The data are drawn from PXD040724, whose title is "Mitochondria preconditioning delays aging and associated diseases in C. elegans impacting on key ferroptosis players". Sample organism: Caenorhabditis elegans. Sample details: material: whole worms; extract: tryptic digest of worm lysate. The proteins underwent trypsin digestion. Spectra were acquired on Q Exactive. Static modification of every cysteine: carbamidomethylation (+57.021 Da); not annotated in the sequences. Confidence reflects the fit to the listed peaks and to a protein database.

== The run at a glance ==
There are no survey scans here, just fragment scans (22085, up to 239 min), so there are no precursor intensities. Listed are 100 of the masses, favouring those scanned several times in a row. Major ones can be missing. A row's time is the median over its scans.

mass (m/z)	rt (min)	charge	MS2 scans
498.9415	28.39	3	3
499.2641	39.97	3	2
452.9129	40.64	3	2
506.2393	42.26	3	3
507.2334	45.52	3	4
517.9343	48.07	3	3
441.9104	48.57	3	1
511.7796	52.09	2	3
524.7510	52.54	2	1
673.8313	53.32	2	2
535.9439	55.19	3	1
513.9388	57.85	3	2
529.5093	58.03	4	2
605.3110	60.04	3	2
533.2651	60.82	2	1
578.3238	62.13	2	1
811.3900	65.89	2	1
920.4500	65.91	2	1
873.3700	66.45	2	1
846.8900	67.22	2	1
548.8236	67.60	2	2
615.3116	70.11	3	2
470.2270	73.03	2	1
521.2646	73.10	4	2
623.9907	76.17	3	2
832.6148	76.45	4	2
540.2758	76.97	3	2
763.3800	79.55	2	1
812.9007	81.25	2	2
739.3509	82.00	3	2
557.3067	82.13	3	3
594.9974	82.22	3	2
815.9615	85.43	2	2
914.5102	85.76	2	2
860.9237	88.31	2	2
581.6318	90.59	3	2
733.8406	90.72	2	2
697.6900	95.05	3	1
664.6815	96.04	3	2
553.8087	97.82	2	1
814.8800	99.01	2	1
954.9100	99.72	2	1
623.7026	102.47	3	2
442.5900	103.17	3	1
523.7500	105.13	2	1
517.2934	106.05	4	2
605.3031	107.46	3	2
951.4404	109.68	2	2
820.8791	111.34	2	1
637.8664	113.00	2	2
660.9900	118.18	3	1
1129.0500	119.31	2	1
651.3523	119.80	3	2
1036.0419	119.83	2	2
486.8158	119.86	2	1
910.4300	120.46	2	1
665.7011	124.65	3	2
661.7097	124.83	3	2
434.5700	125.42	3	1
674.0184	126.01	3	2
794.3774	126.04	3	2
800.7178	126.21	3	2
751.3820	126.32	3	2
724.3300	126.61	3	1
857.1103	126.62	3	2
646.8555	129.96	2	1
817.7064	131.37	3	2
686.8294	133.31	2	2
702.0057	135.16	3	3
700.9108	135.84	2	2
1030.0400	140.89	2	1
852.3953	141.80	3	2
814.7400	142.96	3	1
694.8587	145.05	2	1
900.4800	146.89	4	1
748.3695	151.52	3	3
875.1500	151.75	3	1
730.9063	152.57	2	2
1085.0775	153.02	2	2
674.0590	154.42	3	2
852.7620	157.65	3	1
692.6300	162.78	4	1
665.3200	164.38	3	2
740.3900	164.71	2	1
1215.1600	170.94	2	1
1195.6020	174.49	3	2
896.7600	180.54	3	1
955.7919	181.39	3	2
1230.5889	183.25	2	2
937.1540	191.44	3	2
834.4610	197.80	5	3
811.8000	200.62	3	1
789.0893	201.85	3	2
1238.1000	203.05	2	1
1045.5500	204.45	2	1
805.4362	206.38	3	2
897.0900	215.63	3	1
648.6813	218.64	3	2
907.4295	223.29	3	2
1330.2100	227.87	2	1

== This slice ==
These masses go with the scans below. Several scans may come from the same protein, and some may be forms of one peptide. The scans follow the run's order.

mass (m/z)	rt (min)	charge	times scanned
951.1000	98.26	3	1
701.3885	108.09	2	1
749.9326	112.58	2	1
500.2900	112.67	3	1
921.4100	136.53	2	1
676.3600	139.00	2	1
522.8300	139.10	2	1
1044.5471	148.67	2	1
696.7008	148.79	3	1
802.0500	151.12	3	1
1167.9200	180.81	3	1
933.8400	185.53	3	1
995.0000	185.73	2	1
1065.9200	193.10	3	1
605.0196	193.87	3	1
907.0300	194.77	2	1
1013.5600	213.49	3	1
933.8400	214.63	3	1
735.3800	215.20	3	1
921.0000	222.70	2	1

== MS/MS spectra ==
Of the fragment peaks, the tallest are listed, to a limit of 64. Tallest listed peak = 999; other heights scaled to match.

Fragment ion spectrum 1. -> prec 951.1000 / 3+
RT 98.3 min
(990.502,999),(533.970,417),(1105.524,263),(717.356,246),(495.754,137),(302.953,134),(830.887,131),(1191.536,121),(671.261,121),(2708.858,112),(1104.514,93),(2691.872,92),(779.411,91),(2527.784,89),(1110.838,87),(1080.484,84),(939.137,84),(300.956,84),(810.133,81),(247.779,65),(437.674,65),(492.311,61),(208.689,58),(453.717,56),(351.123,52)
Peak identities: 779.41 (y7) | 990.50 (y9) | 495.75 (y9(2+)) | 1105.52 (y10) | 830.89 (y16(2+)) | 717.36 (b7) | 1104.51 (b11) | 1191.54 (b12) | 1080.48 (b22(2+))
Proposed sequence: GKETMGIGGSWSPSQDGADPNSATTMIR 0.90
From: SAP domain-containing ribonucleoprotein (ccar-1, A0A0S4XR43)

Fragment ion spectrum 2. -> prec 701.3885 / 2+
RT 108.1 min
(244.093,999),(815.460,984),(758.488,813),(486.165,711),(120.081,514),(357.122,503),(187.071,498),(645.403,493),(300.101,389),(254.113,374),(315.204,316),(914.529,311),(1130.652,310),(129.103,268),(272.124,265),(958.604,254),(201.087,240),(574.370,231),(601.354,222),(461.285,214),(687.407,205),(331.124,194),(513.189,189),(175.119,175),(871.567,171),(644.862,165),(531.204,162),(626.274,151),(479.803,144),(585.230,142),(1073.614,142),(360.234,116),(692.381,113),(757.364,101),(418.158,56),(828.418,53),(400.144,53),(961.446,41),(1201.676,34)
Peak identities: 175.12 (y1) | 360.23 (y3) | 461.29 (y4) | 574.37 (y5) | 645.40 (y6) | 758.49 (y7) | 871.57 (y8) | 958.60 (y9) | 479.80 (y9(2+)) | 1073.61 (y10) | 1130.65 (y11) | 1201.68 (y12) | 601.35 (y12(2+)) | 644.86 (y13(2+)) | 201.09 (b2) | 272.12 (b3) | 531.20 (b6) | 757.36 (b8) | 828.42 (b9) | 254.11 (b3-H2O) | 513.19 (b6-H2O) | 626.27 (b7-H2O) | 692.38 (precursor-H2O(2+)) | 244.09 (int. AGD) | 331.12 (int. SAGD)
Proposed sequence: [Acetyl]-ASAGDSILALTGKR 0.99
From: T-complex protein 1 subunit alpha (cct-1, P41988)

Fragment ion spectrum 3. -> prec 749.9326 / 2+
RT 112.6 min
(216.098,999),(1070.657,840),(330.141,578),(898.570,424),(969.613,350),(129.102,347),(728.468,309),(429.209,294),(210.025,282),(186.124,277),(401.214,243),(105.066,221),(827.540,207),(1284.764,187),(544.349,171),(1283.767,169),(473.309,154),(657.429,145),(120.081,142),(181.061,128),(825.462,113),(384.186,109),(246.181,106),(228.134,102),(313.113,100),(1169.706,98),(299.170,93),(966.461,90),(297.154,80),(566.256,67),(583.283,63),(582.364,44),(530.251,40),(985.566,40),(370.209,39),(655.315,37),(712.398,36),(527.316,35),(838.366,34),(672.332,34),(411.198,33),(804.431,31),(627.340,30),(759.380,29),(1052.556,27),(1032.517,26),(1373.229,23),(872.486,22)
Peak identities: 246.18 (y2) | 473.31 (y4) | 544.35 (y5) | 657.43 (y6) | 728.47 (y7) | 827.54 (y8) | 898.57 (y9) | 969.61 (y10) | 1070.66 (y11) | 1283.77 (y13) | 216.10 (b2) | 330.14 (b3) | 429.21 (b4) | 530.25 (b5) | 672.33 (b7) | 129.10 (y1-H2O) | 527.32 (y5-NH3) | 313.11 (b3-NH3) | 411.20 (b4-H2O) | 583.28 (b6-H2O) | 401.21 (a4) | 228.13 (int. NI) | 299.17 (int. IAN) | 370.21 (int. AIAN) | 1284.76 (y13+i)
Proposed sequence: SQNVTAAVAIANIVK 0.99
From: T-complex protein 1 subunit alpha (cct-1, P41988)

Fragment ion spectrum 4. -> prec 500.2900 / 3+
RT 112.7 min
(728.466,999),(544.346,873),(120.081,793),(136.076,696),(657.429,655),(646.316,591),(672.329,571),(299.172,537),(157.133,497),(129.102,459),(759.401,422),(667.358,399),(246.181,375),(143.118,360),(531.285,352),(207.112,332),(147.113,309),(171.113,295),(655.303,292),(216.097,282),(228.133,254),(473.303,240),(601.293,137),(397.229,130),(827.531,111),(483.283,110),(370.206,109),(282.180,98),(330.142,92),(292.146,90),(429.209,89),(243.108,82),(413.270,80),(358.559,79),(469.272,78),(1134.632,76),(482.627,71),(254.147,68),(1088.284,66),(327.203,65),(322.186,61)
The same neutral mass as scan 3, at another charge and at about the same time. The peaks in common include scan 3's b4, b7, y2, y4, y5, y6, y7 and y8.
Peak identities: 147.11 (y1) | 246.18 (y2) | 473.30 (y4) | 544.35 (y5) | 657.43 (y6) | 728.47 (y7) | 827.53 (y8) | 216.10 (b2) | 330.14 (b3) | 429.21 (b4) | 601.29 (b6) | 672.33 (b7) | 129.10 (y1-H2O) | 655.30 (b7-NH3) | 143.12 (int. AV-CO) | 171.11 (int. AV) | 228.13 (int. NI) | 243.11 (int. QN) | 299.17 (int. IAN) | 327.20 (int. NIV) | 370.21 (int. AIAN)
Proposed sequence: SQNVTAAVAIANIVK 0.99
From: T-complex protein 1 subunit alpha (cct-1, P41988)

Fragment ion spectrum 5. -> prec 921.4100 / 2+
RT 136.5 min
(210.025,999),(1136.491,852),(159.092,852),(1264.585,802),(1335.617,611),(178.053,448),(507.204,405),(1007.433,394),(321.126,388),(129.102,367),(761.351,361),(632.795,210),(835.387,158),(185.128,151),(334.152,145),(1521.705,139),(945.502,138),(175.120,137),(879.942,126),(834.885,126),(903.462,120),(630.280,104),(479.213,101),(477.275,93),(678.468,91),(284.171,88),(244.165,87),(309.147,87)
Peak identities: 175.12 (y1) | 1007.43 (y8) | 1136.49 (y9) | 1264.59 (y10) | 632.80 (y10(2+)) | 1335.62 (y11) | 1521.71 (y12) | 761.35 (y12(2+)) | 834.89 (y13(2+)) | 321.13 (b2) | 507.20 (b3) | 835.39 (b6) | 479.21 (a3) | 334.15 (int. FW) | 159.09 (W immonium)
Proposed sequence: [Acetyl]-MFWAKEEEENSLMR 0.99
From: Serine/threonine-protein phosphatase 6 regulatory subunit (saps-1, B2D6K9)

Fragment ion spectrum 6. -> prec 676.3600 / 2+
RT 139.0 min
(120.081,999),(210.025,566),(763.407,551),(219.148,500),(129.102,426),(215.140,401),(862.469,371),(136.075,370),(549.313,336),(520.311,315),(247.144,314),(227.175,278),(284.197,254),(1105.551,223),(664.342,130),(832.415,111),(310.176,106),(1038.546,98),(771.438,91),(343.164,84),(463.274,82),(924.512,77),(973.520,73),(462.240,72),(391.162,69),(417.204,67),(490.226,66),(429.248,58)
Peak identities: 549.31 (y4) | 664.34 (y5) | 763.41 (y6) | 862.47 (y7) | 1105.55 (y9) | 247.14 (b2) | 490.23 (b4) | 973.52 (y8-NH3) | 219.15 (a2) | 391.16 (int. FDQ) | 120.08 (F immonium)
Proposed sequence: VFDQVVDFLNR 0.90
From: RNA polymerase II subunit A C-terminal domain phosphatase ssup-72 (ssup-72, Q22453)

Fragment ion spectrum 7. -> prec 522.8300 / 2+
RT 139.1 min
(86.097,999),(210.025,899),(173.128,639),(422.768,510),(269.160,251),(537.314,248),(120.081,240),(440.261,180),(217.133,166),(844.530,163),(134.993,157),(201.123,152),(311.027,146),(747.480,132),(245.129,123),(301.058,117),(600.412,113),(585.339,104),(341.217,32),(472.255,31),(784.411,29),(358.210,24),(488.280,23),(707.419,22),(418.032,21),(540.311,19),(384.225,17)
Peak identities: 600.41 (y5) | 747.48 (y6) | 844.53 (y7) | 422.77 (y7(2+)) | 201.12 (b2) | 540.31 (b5-H2O) | 173.13 (a2) | 217.13 (int. PF-CO) | 245.13 (int. PF) | 341.22 (int. INL) | 358.21 (int. LPF) | 472.26 (int. PFIN) | 585.34 (int. PFINL) | 86.10 (L/I immonium) | 120.08 (F immonium)
Proposed sequence: SLPFINLIK 0.90
From: Serine/threonine-protein phosphatase 6 regulatory subunit (saps-1, B2D6K9)

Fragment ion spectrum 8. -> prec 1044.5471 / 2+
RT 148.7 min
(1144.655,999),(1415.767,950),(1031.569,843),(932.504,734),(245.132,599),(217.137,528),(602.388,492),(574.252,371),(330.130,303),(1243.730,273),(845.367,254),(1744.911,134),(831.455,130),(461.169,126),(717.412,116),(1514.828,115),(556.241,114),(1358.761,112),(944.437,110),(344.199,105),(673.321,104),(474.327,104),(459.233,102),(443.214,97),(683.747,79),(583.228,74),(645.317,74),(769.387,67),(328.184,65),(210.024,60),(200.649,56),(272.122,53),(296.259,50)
Peak identities: 474.33 (y4) | 602.39 (y6) | 717.41 (y7) | 831.46 (y8) | 932.50 (y9) | 1031.57 (y10) | 1144.66 (y11) | 1243.73 (y12) | 1358.76 (y13) | 1415.77 (y14) | 1514.83 (y15) | 1744.91 (y17) | 245.13 (b2) | 344.20 (b3) | 459.23 (b4) | 574.25 (b5) | 673.32 (b6) | 845.37 (b8) | 944.44 (b9) | 556.24 (b5-H2O) | 217.14 (a2) | 272.12 (int. DVG) | 328.18 (int. LVD) | 330.13 (int. VDD) | 443.21 (int. LVDD)
Proposed sequence: MLVDDVGDVIVTNDGATILK 0.99
From: T-complex protein 1 subunit alpha (cct-1, P41988)

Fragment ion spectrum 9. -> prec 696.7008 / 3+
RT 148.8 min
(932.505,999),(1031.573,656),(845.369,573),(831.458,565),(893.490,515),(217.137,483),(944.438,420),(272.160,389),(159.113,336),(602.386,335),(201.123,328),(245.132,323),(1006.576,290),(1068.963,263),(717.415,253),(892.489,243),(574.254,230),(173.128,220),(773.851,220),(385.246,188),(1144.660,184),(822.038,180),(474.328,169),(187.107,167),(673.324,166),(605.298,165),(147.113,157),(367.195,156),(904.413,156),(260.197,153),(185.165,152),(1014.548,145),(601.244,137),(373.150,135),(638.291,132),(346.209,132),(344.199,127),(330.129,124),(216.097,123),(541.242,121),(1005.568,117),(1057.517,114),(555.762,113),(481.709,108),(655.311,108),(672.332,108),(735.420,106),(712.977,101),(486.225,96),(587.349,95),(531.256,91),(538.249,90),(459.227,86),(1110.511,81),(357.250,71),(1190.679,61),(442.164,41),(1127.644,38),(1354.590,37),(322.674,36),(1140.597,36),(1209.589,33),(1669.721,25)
Same neutral mass as scan 8, at another charge and at about the same time. The peaks in common include that scan's b9, y4, y6, y7, y8, y9, y10 and y11.
Peak identities: 147.11 (y1) | 260.20 (y2) | 474.33 (y4) | 602.39 (y6) | 717.42 (y7) | 831.46 (y8) | 932.51 (y9) | 1031.57 (y10) | 1144.66 (y11) | 245.13 (b2) | 344.20 (b3) | 459.23 (b4) | 574.25 (b5) | 673.32 (b6) | 845.37 (b8) | 944.44 (b9) | 1057.52 (b10) | 1014.55 (y10-NH3) | 655.31 (b6-H2O) | 217.14 (a2) | 216.10 (int. TN) | 330.13 (int. VDD)
Proposed sequence: MLVDDVGDVIVTNDGATILK 0.99
From: T-complex protein 1 subunit alpha (cct-1, P41988)
Apparently also in the isolation window: SLALISAFGALGAAK/2 at m/z 695.41, with 201.12 (b2) | 272.16 (b3) | 346.21 (y4) | 385.25 (b4) | 587.35 (y7) | 892.49 (y10) | 1005.57 (y11)

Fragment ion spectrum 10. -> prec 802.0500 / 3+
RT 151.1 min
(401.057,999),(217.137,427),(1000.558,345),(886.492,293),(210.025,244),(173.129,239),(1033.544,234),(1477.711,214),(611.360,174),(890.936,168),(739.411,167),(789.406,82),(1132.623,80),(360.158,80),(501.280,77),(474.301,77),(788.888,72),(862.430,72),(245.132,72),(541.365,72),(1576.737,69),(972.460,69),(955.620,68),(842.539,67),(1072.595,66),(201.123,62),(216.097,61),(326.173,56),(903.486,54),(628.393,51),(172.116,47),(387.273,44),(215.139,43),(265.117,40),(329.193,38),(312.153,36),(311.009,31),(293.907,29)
Peak identities: 387.27 (y3) | 474.30 (y4) | 611.36 (y5) | 739.41 (y6) | 886.49 (y7) | 1033.54 (y8) | 1132.62 (y9) | 1477.71 (y12) | 788.89 (y13(2+)) | 862.43 (y14(2+)) | 890.94 (y15(2+)) | 972.46 (y16(2+)) | 245.13 (b2) | 360.16 (b3) | 217.14 (a2) | 265.12 (int. TY)
Proposed sequence: MLDTYGFVDDDVFFQHSVIR 0.99
From: SAP domain-containing ribonucleoprotein (ccar-1, A0A0S4XR43)

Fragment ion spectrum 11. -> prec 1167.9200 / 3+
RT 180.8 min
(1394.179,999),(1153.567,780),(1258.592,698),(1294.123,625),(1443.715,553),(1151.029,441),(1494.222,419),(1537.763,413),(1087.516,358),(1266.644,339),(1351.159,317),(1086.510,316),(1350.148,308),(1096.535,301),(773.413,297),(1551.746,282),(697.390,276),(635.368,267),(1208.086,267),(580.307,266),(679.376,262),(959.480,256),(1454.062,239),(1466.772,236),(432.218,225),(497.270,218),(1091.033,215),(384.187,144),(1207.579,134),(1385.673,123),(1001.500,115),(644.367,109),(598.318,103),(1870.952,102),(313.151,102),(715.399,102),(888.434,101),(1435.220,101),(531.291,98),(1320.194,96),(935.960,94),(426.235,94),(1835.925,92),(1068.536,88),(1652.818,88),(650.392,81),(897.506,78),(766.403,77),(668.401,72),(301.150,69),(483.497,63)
Peak identities: 432.22 (y3) | 531.29 (y4) | 644.37 (y5) | 773.41 (y6) | 888.43 (y7) | 959.48 (y8) | 1096.54 (y9) | 1153.57 (y10) | 1266.64 (y11) | 1466.77 (y13) | 1652.82 (y15) | 1870.95 (y17) | 935.96 (y17(2+)) | 1086.51 (y20(2+)) | 1151.03 (y21(2+)) | 1207.58 (y22(2+)) | 1350.15 (y25(2+)) | 301.15 (b4) | 715.40 (b8) | 384.19 (b5-H2O) | 497.27 (b6-H2O) | 598.32 (b7-H2O) | 697.39 (b8-H2O) | 897.51 (b10-H2O) | 1208.09 (y22(2+)+i)
Proposed sequence: ATGATLTVSLATLEGDEAFDASLLGHADEIVQER as its M+1 isotope 0.99
From: T-complex protein 1 subunit alpha (cct-1, P41988)

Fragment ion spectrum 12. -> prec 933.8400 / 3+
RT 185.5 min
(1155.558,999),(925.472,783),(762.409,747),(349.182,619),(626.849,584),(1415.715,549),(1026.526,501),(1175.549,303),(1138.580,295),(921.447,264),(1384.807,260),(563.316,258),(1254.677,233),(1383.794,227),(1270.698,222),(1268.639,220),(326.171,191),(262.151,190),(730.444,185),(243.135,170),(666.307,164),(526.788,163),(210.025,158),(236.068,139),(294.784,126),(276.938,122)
Peak identities: 262.15 (y2) | 349.18 (y3) | 563.32 (y5) | 762.41 (y7) | 925.47 (y8) | 1026.53 (y9) | 1155.56 (y10) | 1268.64 (y11) | 1415.72 (y12) | 1270.70 (b14) | 1383.79 (b15) | 526.79 (b12-H2O(2+)) | 626.85 (b14-H2O(2+)) | 243.14 (int. LE) | 1384.81 (b15+i)
Proposed sequence: KLVAGGGAVETSLSLFLETYAQTLSSR as its M+1 isotope 0.90
From: T-complex protein 1 subunit alpha (cct-1, P41988)

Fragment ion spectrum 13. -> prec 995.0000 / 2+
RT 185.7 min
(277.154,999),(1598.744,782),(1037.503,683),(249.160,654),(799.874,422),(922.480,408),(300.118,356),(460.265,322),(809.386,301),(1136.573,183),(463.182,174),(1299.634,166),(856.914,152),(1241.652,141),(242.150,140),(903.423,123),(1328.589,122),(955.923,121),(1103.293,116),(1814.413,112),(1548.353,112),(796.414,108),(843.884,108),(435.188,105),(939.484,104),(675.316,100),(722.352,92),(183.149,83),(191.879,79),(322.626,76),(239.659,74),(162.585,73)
Peak identities: 460.27 (y3) | 722.35 (y5) | 809.39 (y6) | 922.48 (y7) | 1037.50 (y8) | 1136.57 (y9) | 1299.63 (y10) | 1598.74 (y13) | 799.87 (y13(2+)) | 277.15 (b2) | 249.16 (a2) | 300.12 (int. PSD) | 463.18 (int. PSDY)
Proposed sequence: LYLPSDYVDLSFDWVR as its M+1 isotope 0.99
From: SAP domain-containing ribonucleoprotein (ccar-1, A0A0S4XR43)

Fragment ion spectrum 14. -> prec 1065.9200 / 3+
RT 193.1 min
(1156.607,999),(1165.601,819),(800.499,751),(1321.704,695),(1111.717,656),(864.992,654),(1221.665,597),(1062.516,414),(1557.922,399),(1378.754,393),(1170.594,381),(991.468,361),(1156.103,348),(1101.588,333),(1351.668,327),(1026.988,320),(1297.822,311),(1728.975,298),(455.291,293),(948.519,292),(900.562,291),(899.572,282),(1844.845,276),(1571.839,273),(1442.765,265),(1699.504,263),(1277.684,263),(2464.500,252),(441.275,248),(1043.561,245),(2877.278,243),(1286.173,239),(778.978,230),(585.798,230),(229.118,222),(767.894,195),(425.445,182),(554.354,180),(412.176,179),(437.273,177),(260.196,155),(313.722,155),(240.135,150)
Peak identities: 800.50 (y7) | 899.57 (y8) | 1111.72 (y10) | 1297.82 (y12) | 778.98 (y15(2+)) | 1728.98 (y17) | 864.99 (y17(2+)) | 1043.56 (y20(2+)) | 1165.60 (y22(2+)) | 1286.17 (y24(2+)) | 1321.70 (y25(2+)) | 1442.77 (y27(2+)) | 441.28 (b4) | 554.35 (b5) | 1156.61 (y22-H2O(2+)) | 1277.68 (y24-NH3(2+)) | 1351.67 (b12-NH3) | 229.12 (int. VE)
Proposed sequence: VLVELAQLQ[Deamidated]DEEVGDGTTSVVIVAAELLKR 0.45; VLVELAQ[Deamidated]LQDEEVGDGTTSVVIVAAELLKR 0.30
From: T-complex protein 1 subunit alpha (cct-1, P41988), if the peptide is right

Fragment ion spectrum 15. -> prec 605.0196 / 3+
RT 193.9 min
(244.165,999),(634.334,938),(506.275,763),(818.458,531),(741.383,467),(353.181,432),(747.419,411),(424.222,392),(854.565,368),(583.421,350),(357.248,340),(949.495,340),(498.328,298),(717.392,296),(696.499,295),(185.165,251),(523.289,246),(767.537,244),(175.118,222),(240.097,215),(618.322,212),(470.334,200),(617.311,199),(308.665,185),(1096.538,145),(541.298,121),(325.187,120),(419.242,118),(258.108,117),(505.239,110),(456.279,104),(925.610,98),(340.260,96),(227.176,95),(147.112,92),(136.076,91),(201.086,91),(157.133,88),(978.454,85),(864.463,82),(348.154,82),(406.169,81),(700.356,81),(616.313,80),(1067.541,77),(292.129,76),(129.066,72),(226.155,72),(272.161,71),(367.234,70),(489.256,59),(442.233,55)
Peak identities: 147.11 (y1) | 244.17 (y2) | 357.25 (y3) | 470.33 (y4) | 583.42 (y5) | 696.50 (y6) | 767.54 (y7) | 854.57 (y8) | 925.61 (y9) | 258.11 (b2) | 442.23 (b4) | 541.30 (b5) | 741.38 (b7) | 226.16 (y2-H2O) | 240.10 (b2-H2O) | 353.18 (b3-H2O) | 424.22 (b4-H2O) | 523.29 (b5-H2O) | 201.09 (int. AE) | 227.18 (int. LL) | 272.16 (int. SAL) | 340.26 (int. LLI) | 348.15 (int. AEF)
Proposed sequence: EQLAVAEFASALLIIPK 0.99
From: T-complex protein 1 subunit alpha (cct-1, P41988)
Apparently also in the isolation window: LVYQNVFMAIQSMIR/3 at m/z 604.99, with 175.12 (y1) | 419.24 (y3) | 506.28 (y4) | 618.32 (b5) | 634.33 (y5) | 717.39 (b6) | 747.42 (y6) | 818.46 (y7) | 864.46 (b7) | 949.50 (y8)

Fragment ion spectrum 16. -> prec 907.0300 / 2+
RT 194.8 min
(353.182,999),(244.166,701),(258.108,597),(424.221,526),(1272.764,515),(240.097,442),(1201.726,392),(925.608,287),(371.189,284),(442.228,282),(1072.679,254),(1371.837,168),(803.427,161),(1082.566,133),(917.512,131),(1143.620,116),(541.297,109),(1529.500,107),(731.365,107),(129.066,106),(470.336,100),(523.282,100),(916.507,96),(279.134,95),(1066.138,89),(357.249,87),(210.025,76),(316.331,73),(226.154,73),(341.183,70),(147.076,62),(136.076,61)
Same neutral mass as scan 15, at another charge. The peaks in common include scan 15's b2, b4, b5, y2, y3, y4 and y9.
Peak identities: 244.17 (y2) | 357.25 (y3) | 470.34 (y4) | 925.61 (y9) | 1072.68 (y10) | 1201.73 (y11) | 1272.76 (y12) | 1371.84 (y13) | 258.11 (b2) | 371.19 (b3) | 442.23 (b4) | 541.30 (b5) | 226.15 (y2-H2O) | 240.10 (b2-H2O) | 353.18 (b3-H2O) | 424.22 (b4-H2O) | 523.28 (b5-H2O)
Proposed sequence: EQLAVAEFASALLIIPK 0.99
From: T-complex protein 1 subunit alpha (cct-1, P41988)

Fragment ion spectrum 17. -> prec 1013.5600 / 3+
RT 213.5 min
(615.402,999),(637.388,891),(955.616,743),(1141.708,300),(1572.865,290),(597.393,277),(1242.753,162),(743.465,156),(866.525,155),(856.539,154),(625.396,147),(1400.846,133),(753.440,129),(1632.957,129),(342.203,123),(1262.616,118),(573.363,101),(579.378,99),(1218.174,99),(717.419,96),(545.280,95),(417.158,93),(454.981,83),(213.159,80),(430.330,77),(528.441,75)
Peak identities: 573.36 (y5) | 743.47 (y7) | 856.54 (y8) | 955.62 (y9) | 1141.71 (y11) | 1242.75 (y12) | 1400.85 (y14) | 1572.87 (y16) | 213.16 (b2) | 625.40 (b6) | 753.44 (b7) | 866.53 (b8) | 597.39 (a6) | 342.20 (int. LVE)
Proposed sequence: VLVELAQLQDEEVGDGTTSVVIVAAELLK 0.90
From: T-complex protein 1 subunit alpha (cct-1, P41988)

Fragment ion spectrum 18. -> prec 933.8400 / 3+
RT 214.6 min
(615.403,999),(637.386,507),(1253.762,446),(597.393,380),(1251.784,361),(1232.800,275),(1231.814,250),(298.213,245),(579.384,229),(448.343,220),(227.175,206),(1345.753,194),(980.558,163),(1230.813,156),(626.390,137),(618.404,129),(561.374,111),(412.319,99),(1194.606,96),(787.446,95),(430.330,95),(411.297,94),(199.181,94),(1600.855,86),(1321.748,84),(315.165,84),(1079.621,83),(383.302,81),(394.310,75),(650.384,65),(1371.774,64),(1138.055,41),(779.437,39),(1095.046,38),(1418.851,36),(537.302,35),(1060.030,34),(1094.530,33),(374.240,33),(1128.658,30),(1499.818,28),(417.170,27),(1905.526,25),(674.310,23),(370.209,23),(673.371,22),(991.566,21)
Peak identities: 374.24 (y3) | 537.30 (y4) | 650.38 (y5) | 787.45 (y6) | 1499.82 (y12) | 1600.86 (y13) | 1138.06 (y19(2+)) | 1194.61 (y20(2+)) | 227.18 (b2) | 298.21 (b3) | 411.30 (b4) | 199.18 (a2) | 383.30 (a4)
Proposed sequence: LLAILSADNTWTELEDIIHLYNLK as its M+1 isotope 0.99
From: Serine/threonine-protein phosphatase 6 regulatory subunit (saps-1, B2D6K9)

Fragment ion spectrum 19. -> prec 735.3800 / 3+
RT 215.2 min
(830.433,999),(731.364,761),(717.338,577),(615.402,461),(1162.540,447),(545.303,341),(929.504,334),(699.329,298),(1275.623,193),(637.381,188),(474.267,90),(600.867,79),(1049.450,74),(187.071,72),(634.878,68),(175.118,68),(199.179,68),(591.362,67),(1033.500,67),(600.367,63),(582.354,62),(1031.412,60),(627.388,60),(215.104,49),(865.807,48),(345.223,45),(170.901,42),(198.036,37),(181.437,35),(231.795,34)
Peak identities: 175.12 (y1) | 345.22 (y3) | 474.27 (y4) | 545.30 (y5) | 731.36 (y7) | 830.43 (y8) | 929.50 (y9) | 1033.50 (b10) | 1162.54 (b11) | 1275.62 (b12) | 199.18 (a2) | 187.07 (int. DA) | 215.10 (int. VD)
Proposed sequence: IIGPDADFFGELVVDAAEAVR 0.90
From: T-complex protein 1 subunit alpha (cct-1, P41988)

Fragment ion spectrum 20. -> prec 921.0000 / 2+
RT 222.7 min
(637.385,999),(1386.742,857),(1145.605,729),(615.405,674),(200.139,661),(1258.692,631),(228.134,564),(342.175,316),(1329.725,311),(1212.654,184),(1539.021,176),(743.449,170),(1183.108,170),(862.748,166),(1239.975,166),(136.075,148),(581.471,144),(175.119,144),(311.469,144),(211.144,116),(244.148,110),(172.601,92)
Peak identities: 175.12 (y1) | 743.45 (y6) | 1145.61 (y9) | 1258.69 (y10) | 1329.73 (y11) | 1386.74 (y12) | 228.13 (b2) | 342.18 (b3) | 200.14 (a2)
Proposed sequence: NINLGAIECLLENLVR 0.99
From: Serine/threonine-protein phosphatase 6 regulatory subunit (saps-1, B2D6K9)

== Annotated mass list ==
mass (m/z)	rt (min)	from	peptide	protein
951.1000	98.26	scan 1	GKETMGIGGSWSPSQDGADPNSATTMIR	ccar-1
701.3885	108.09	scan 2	[Acetyl]-ASAGDSILALTGKR	cct-1
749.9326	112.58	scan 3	SQNVTAAVAIANIVK	cct-1
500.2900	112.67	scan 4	SQNVTAAVAIANIVK	cct-1
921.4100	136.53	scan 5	[Acetyl]-MFWAKEEEENSLMR	saps-1
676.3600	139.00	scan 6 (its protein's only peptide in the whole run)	VFDQVVDFLNR	ssup-72 (rests on one peptide)
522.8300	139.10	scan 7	SLPFINLIK	saps-1
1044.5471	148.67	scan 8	MLVDDVGDVIVTNDGATILK	cct-1
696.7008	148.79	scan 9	MLVDDVGDVIVTNDGATILK	cct-1
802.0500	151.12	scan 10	MLDTYGFVDDDVFFQHSVIR	ccar-1
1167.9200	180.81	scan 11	ATGATLTVSLATLEGDEAFDASLLGHADEIVQER as its M+1 isotope	cct-1
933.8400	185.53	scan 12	KLVAGGGAVETSLSLFLETYAQTLSSR as its M+1 isotope	cct-1
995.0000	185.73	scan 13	LYLPSDYVDLSFDWVR as its M+1 isotope	ccar-1
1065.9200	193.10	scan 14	VLVELAQLQ[Deamidated]DEEVGDGTTSVVIVAAELLKR (only a guess)	cct-1, if the peptide is right
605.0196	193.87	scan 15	EQLAVAEFASALLIIPK	cct-1
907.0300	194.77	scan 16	EQLAVAEFASALLIIPK	cct-1
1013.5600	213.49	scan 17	VLVELAQLQDEEVGDGTTSVVIVAAELLK	cct-1
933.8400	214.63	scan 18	LLAILSADNTWTELEDIIHLYNLK as its M+1 isotope	saps-1
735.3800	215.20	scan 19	IIGPDADFFGELVVDAAEAVR	cct-1
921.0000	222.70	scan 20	NINLGAIECLLENLVR	saps-1

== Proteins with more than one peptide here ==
- Scans 1, 10 and 13: 3 peptides of SAP domain-containing ribonucleoprotein (ccar-1, A0A0S4XR43). These scans cover residues 111-130, 346-361 and 453-480 of its 1215 residues.
- Scans 2, 3, 4, 8, 9, 11, 12, 15, 16, 17 and 19: 8 peptides of T-complex protein 1 subunit alpha (cct-1, P41988). These scans cover residues 2-15, 23-37, 48-67, 78-106, 164-184, 325-358 and 410-453 of its 549 residues. Scan 14 may belong here too.
- Scans 5, 7, 18 and 20: 4 peptides of Serine/threonine-protein phosphatase 6 regulatory subunit (saps-1, B2D6K9). These scans cover residues 1-14, 158-173, 390-398 and 489-512 of its 778 residues.